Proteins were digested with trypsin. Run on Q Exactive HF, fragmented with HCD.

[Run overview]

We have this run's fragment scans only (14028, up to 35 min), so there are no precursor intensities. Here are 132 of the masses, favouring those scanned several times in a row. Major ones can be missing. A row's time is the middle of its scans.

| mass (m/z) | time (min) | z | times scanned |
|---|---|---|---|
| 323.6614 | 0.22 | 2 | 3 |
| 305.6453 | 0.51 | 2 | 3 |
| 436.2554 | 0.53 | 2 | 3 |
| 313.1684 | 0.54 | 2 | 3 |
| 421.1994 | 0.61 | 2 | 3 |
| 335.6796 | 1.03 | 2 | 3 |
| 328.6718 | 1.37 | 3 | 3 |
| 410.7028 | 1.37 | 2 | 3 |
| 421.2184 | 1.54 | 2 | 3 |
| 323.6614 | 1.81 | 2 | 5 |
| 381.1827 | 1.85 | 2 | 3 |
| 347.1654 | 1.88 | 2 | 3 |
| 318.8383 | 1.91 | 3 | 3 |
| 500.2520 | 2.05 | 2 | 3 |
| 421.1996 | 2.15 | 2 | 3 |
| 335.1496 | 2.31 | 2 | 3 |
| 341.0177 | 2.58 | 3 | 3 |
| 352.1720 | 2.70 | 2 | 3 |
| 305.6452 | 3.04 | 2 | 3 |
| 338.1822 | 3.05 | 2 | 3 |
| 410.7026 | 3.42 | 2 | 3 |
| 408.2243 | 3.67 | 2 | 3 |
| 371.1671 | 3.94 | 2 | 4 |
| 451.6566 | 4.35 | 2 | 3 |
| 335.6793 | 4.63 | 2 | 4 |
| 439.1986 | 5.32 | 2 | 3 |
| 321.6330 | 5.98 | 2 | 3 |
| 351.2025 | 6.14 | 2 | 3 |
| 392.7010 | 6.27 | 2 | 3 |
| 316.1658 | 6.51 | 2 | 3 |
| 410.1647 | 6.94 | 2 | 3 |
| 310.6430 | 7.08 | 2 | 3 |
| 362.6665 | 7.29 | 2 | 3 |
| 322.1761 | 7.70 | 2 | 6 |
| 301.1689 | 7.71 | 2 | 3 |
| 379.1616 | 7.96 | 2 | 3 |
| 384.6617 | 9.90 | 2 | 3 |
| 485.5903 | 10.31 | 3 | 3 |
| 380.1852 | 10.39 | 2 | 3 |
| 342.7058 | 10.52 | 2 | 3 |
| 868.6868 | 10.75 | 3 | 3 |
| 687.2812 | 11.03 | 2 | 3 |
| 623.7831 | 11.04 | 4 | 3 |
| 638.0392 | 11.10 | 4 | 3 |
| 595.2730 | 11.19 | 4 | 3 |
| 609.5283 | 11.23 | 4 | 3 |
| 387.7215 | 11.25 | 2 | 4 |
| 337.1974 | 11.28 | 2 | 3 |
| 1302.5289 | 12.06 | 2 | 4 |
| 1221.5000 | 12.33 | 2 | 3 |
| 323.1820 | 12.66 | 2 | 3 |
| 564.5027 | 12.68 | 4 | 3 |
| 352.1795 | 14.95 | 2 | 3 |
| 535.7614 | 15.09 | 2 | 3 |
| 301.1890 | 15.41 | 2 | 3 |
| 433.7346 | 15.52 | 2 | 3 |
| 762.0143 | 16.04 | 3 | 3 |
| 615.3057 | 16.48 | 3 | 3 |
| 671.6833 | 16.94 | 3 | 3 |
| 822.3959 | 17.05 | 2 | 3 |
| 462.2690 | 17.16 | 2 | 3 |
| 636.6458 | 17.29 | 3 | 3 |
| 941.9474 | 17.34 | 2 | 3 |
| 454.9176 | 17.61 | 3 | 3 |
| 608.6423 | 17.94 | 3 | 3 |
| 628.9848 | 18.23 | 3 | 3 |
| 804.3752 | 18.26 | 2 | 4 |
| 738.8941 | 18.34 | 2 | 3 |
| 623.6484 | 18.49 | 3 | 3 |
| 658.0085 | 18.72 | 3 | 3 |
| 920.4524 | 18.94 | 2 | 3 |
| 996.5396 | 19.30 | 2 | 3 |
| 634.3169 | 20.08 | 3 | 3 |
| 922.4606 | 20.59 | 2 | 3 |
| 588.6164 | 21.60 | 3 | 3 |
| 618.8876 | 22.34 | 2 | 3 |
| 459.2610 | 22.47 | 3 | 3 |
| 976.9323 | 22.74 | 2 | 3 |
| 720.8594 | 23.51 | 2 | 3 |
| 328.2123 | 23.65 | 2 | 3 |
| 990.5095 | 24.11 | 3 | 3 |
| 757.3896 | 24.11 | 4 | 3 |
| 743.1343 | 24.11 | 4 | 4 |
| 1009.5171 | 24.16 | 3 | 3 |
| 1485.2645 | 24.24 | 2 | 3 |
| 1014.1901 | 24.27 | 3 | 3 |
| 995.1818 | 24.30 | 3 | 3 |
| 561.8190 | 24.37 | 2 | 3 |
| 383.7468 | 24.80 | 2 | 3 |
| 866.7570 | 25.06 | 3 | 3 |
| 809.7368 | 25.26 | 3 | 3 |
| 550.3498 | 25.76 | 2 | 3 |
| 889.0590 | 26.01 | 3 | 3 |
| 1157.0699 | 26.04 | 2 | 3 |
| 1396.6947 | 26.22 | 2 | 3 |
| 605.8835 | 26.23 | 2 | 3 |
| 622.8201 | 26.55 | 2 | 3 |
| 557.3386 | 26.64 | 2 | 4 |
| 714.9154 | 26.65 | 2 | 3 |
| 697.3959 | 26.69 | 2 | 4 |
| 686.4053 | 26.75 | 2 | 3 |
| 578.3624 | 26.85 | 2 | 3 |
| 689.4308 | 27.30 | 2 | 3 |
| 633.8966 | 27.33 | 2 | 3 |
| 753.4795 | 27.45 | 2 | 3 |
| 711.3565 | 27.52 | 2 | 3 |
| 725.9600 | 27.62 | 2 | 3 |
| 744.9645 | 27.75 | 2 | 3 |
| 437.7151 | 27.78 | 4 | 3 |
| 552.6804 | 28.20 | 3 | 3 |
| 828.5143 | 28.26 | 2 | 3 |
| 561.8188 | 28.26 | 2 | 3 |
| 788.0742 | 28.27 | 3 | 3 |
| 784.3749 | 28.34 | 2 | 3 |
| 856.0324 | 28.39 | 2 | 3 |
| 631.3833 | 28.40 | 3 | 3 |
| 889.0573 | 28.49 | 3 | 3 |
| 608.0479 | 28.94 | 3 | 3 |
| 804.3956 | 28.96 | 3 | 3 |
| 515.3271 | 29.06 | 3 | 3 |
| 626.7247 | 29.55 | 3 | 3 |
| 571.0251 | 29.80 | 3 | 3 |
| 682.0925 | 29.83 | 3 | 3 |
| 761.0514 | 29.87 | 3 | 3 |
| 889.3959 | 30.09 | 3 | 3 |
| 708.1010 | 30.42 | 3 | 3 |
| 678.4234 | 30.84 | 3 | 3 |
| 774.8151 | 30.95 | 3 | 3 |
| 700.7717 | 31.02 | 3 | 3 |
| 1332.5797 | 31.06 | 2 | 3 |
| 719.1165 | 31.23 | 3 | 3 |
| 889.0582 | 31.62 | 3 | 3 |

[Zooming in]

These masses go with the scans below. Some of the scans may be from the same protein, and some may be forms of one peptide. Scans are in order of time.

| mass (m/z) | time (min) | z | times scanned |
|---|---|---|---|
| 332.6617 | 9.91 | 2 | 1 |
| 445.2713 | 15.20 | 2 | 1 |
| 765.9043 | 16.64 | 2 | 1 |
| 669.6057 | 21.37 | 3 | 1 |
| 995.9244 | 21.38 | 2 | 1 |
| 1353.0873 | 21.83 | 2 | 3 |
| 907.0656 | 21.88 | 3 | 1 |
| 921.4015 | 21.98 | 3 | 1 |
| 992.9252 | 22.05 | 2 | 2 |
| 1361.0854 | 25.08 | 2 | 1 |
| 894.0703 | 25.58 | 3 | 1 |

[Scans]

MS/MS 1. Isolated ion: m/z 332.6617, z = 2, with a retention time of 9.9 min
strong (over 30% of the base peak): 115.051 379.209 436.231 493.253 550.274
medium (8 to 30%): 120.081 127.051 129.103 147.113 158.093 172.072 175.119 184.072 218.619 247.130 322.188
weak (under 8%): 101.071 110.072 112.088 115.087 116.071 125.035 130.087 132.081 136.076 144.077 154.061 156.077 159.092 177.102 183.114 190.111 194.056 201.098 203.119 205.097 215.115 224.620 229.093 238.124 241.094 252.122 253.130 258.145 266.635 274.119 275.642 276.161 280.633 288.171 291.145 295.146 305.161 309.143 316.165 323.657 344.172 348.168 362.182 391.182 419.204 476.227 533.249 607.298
Peptide call: GGGGGGFR
Confidence: 0.85
Competing matches: anything else - 0.15
Marked peaks: Imm-R-NH3 112.088; b2 115.051; Imm-F 120.081; a3 144.077; b3-H2O 154.061; y1-NH3 158.093; b3 172.072; y1 175.119; internal GF-CO 177.102; a4 201.098; internal GF 205.097; y4++ 218.619; b4 229.093; y5++ 247.130; y6++ 275.642; y2-NH3 305.161; y2 322.188; precursor-H2O++ 323.657; y3-NH3 362.182; y3 379.209; y4-NH3 419.204; y4 436.231; y5-NH3 476.227; y5 493.253; y6-NH3 533.249; y6 550.274; y7 607.298

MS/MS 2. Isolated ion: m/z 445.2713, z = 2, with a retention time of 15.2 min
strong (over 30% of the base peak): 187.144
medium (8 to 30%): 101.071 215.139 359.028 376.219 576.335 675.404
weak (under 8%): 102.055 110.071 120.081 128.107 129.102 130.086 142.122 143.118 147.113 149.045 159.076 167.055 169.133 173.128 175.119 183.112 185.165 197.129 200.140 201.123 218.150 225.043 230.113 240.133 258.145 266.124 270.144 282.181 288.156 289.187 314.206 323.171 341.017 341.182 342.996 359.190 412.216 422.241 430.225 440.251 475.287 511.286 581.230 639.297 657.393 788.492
Peptide call: TLISNTLK
Confidence: 0.95
Marked peaks: y1-H2O 129.102; y1-NH3 130.086; y1 147.113; internal IS-CO 173.128; internal IS-H2O 183.112; a2 187.144; b2-H2O 197.129; internal IS 201.123; b2 215.139; internal LIS 314.206; y4 475.287; b5-H2O 511.286; y6-H2O 657.393; y6 675.404; y7 788.492

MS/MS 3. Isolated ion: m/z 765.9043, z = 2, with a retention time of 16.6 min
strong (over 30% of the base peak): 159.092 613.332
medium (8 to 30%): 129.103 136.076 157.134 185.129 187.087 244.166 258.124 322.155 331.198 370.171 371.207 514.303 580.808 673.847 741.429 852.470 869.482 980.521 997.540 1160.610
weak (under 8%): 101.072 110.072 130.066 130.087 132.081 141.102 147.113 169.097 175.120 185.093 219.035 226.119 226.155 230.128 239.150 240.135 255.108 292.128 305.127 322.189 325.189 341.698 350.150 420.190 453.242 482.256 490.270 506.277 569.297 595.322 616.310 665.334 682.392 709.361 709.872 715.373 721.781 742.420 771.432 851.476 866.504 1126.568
Peptide call: LAWYQQKPGQSPK
Confidence: 0.99
Marked peaks: Imm-Q 101.072; y1-H2O 129.103; y1-NH3 130.087; Imm-Y 136.076; y1 147.113; a2 157.134; Imm-W 159.092; internal SP 185.093; b2 185.129; y2-H2O 226.155; internal AW-CO 230.128; y2 244.166; internal AW 258.124; internal YQ 292.128; internal WY-CO 322.155; y3 331.198; internal WY 350.150; internal PGQS 370.171; b3 371.207; internal YQQ 420.190; y9-H2O++ 490.270; y10++ 580.808; y6-H2O 595.322; y6 613.332; y11-NH3++ 665.334; y11++ 673.847; y12++ 709.361; y7 741.429; y8-H2O 851.476; y8 869.482; y9-NH3 980.521; y9 997.540; y10 1160.610

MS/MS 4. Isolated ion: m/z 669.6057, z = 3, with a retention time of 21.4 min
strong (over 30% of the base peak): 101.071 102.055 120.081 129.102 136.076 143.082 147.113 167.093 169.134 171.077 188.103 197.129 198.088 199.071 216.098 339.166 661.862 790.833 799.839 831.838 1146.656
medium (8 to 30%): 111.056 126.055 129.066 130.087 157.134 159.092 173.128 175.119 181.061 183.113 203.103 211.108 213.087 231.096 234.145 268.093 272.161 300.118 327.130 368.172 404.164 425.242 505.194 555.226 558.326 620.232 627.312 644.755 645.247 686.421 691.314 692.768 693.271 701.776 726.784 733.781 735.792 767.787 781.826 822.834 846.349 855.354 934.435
Peptide call: NTEPVLDSDGSYFM[Oxidation]YSK + a calcium ion in place of two protons (+37.947 Da) (site open)
Confidence: 0.40
Competing matches: anything else - 0.60
Marked peaks: Imm-E 102.055; Imm-F 120.081; y1-H2O 129.102; y1-NH3 130.087; Imm-Y 136.076; y1 147.113; a2 188.103; b2-H2O 198.088; b2-NH3 199.071; b2 216.098; y2 234.145; b3-H2O 327.130; y5-CH4SO 627.312; y5 691.314; y12-CH4SO++ 701.776; y12++ 733.781; y14-CH4SO++ 799.839; y14-H2O++ 822.834; y14++ 831.838; y8-CH4SO 934.435

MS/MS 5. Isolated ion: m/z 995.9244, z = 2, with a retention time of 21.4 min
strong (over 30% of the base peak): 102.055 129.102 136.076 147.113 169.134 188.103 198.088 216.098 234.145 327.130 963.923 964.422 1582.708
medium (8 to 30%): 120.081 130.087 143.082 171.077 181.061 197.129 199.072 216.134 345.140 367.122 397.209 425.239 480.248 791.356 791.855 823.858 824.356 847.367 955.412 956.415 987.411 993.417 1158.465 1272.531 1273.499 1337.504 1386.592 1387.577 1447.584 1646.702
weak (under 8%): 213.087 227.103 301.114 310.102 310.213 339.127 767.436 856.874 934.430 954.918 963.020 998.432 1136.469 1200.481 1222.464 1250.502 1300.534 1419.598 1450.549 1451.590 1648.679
Peptide call: NTEPVLDSDGSYFM[Oxidation]YSK plus a sodium ion in place of a proton (+21.982 Da), site not determined
Confidence: 0.90
Marked peaks: Imm-E 102.055; Imm-F 120.081; y1-H2O 129.102; y1-NH3 130.087; Imm-Y 136.076; y1 147.113; internal PV-CO 169.134; a2 188.103; internal PV 197.129; b2-H2O 198.088; b2-NH3 199.072; b2 216.098; y2-H2O 216.134; internal EP 227.103; y2 234.145; internal PVL 310.213; b3-H2O 327.130; b3 345.140; y3 397.209; y4-CH4SO 480.248; b7 791.356; y14-CH4SO++ 791.855; y14++ 823.858; y14++ isotope 824.356; y8-CH4SO 934.430; precursor-CH4SO++ 963.923; precursor-CH4SO++ isotope 964.422; precursor-NH3++ 987.411; b9 993.417; y8 998.432; y10 1200.481; a12 1272.531; y11-CH4SO 1273.499; b12 1300.534; y11 1337.504; y12-CH4SO 1386.592; y14-CH4SO 1582.708; y14 1646.702

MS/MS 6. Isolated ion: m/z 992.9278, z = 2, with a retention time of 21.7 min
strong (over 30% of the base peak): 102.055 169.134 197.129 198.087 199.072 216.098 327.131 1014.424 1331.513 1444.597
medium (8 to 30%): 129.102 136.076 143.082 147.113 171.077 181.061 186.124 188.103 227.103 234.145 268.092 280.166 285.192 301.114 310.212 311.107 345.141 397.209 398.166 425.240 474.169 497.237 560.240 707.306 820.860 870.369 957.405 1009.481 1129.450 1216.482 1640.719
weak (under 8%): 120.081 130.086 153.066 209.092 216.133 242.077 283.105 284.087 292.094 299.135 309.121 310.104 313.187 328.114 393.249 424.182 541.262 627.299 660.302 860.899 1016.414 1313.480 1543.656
Relative to scan 5, the neutral mass is about 5.99 Da lighter. Shared peaks include that scan's b2, b3, y1, y2 and y3. Shifted by that mass, divided by the ion's charge: that scan's y11 to 1331.513, y14 to 1640.719, y14++ to 820.860.
Peptide call: NTEPVLDSDGSYFM[Dioxidation]YSK
Confidence: 0.90
Marked peaks: Imm-E 102.055; Imm-F 120.081; y1-H2O 129.102; y1-NH3 130.086; Imm-Y 136.076; y1 147.113; internal PV-CO 169.134; a2 188.103; internal PV 197.129; b2-H2O 198.087; b2-NH3 199.072; internal EP-H2O 209.092; b2 216.098; y2-H2O 216.133; internal EP 227.103; y2 234.145; internal PVL 310.212; internal FM[Dioxidation] 311.107; b3-H2O 327.131; b3-NH3 328.114; b3 345.141; y3 397.209; b4-H2O 424.182; internal PVLD 425.240; internal YFM[Dioxidation] 474.169; b5 541.262; y4 560.240; internal PVLDSD 627.299; y5 707.306; y14++ 820.860; y6 870.369; y7 957.405; y8 1014.424; y9 1129.450; y10 1216.482; y11 1331.513; y12 1444.597; y13 1543.656; y14 1640.719

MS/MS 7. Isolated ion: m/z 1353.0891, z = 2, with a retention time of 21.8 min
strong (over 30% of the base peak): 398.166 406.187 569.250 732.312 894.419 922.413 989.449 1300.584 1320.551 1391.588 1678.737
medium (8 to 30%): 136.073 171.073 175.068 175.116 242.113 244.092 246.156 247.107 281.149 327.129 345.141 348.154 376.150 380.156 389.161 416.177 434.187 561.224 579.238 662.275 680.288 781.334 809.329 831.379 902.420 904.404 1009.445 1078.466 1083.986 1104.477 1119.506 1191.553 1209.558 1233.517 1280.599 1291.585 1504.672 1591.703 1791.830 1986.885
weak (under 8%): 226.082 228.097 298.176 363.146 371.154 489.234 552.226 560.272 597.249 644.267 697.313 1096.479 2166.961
Peptide call: SSSTAYMELNSLTSEDSAVYYC[Carbamidomethyl]AR
Confidence: 0.99
Marked peaks: Imm-Y 136.073; b3-H2O 244.092; y2 246.156; b4-H2O 345.141; y3-NH3 389.161; y3 406.187; b5-H2O 416.177; b5 434.187; y4-NH3 552.226; y4 569.250; b6-H2O 579.238; b6 597.249; y5 732.312; y6 831.379; y7 902.420; y8 989.449; y9 1104.477; y10 1233.517; y11 1320.551

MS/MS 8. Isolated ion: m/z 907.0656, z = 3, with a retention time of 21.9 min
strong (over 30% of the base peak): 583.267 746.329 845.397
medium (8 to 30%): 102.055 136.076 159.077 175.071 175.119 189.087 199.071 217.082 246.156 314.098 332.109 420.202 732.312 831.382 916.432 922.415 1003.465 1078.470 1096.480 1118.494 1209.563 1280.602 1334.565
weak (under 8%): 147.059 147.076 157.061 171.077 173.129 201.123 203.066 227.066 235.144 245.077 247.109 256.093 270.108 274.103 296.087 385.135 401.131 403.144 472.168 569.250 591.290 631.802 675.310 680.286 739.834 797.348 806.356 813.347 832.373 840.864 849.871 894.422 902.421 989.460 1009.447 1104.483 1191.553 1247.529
Relative to scan 7, the neutral mass is about 14.01 Da heavier. Shared peaks include scan 7's y2. Shifted by that mass: that scan's y3 to 420.202, y4 to 583.267, y5 to 746.329, y6 to 845.397, y7 to 916.432.
Peptide call: SSSTAYMELNSLTSEDSAVYYC[Propionamide]AR
Confidence: 0.90
Marked peaks: Imm-E 102.055; Imm-Y 136.076; a2 147.076; b2-H2O 157.061; internal SA 159.077; internal ST-H2O 171.077; internal SL-CO 173.129; b2 175.071; y1 175.119; internal ST 189.087; internal SE-H2O 199.071; internal SL 201.123; internal DS 203.066; internal SE 217.082; internal ED-H2O 227.066; internal ED 245.077; y2 246.156; internal DSA-H2O 256.093; internal DSA 274.103; internal SED-H2O 314.098; internal SED 332.109; internal EDSA 403.144; y3 420.202; y4 583.267; y5 746.329; y6 845.397; y7 916.432; y8 1003.465; y9 1118.494; y10 1247.529; y11 1334.565

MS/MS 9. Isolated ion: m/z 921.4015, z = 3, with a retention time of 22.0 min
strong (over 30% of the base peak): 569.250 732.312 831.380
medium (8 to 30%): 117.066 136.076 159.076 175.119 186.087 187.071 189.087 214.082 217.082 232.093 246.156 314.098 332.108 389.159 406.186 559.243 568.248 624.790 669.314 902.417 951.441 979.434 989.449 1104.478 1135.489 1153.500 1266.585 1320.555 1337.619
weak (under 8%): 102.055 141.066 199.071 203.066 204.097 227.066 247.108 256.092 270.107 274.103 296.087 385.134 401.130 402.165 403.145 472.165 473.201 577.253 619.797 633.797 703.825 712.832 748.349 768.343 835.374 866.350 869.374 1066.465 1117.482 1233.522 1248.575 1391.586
Against scan 7, this peptide measures about 57.02 Da heavier. Shared peaks include scan 7's y4, y5, y6, y7, y8, y9, y10 and y11.
Peptide call: [Carbamidomethyl]-SSSTAYMELNSLTSEDSAVYYC[Carbamidomethyl]AR
Confidence: 0.70
Competing matches: anything else - 0.30
Marked peaks: Imm-E 102.055; a1 117.066; Imm-Y 136.076; internal SA-H2O 141.066; internal SA 159.076; y1 175.119; internal ST 189.087; internal SE-H2O 199.071; internal DS 203.066; a2 204.097; b2-H2O 214.082; internal SE 217.082; b2 232.093; y2 246.156; internal DSA-H2O 256.092; internal DSA 274.103; internal SED-H2O 314.098; internal SED 332.108; y3-NH3 389.159; b4-H2O 402.165; internal EDSA 403.145; y3 406.186; b5-H2O 473.201; y4 569.250; y5 732.312; y6 831.380; y7 902.417; y8 989.449; y9 1104.478; y10 1233.522; y11 1320.555

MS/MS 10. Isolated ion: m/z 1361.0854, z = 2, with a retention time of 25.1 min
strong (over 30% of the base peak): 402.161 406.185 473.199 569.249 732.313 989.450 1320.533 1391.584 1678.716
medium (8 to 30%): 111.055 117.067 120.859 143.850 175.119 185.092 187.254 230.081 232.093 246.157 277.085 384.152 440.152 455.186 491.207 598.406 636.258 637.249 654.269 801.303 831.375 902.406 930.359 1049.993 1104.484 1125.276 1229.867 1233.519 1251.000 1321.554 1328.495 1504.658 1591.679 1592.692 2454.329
Relative to scan 7, this peptide measures about 15.99 Da heavier. Shared peaks include scan 7's y4, y5, y6, y7, y8, y9, y10 and y11.
Peptide call: SSSTAYM[Oxidation]ELNSLTSEDSAVYYC[Carbamidomethyl]AR
Confidence: 0.90
Marked peaks: y1 175.119; y2 246.157; y3 406.185; y4 569.249; y5 732.313; y6 831.375; y7 902.406; y8 989.450; y9 1104.484; y10 1233.519; y11 1320.533

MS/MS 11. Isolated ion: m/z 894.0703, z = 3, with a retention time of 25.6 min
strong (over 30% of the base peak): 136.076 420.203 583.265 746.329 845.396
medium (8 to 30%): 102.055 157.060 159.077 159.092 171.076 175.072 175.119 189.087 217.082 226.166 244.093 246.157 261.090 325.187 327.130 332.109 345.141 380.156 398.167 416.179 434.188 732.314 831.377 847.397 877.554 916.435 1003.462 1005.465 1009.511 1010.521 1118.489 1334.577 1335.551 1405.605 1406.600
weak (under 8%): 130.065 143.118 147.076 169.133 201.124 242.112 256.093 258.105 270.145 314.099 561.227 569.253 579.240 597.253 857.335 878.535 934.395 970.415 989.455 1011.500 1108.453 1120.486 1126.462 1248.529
Peptide call: unknown

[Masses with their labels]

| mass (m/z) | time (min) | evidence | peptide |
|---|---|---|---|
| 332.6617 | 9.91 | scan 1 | GGGGGGFR |
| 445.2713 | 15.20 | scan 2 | TLISNTLK |
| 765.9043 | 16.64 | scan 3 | LAWYQQKPGQSPK |
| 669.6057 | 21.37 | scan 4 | NTEPVLDSDGSYFM[Oxidation]YSK with a calcium ion in place of two protons (+37.947 Da); the site is not settled (only a guess) |
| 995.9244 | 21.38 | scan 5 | NTEPVLDSDGSYFM[Oxidation]YSK plus a sodium ion in place of a proton (+21.982 Da), site not determined |
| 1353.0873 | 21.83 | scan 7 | SSSTAYMELNSLTSEDSAVYYC[Carbamidomethyl]AR |
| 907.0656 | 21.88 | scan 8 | SSSTAYMELNSLTSEDSAVYYC[Propionamide]AR |
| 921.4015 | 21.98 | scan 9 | [Carbamidomethyl]-SSSTAYMELNSLTSEDSAVYYC[Carbamidomethyl]AR (uncertain) |
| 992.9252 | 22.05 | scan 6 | NTEPVLDSDGSYFM[Dioxidation]YSK |
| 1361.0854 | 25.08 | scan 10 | SSSTAYM[Oxidation]ELNSLTSEDSAVYYC[Carbamidomethyl]AR |
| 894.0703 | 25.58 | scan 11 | no label |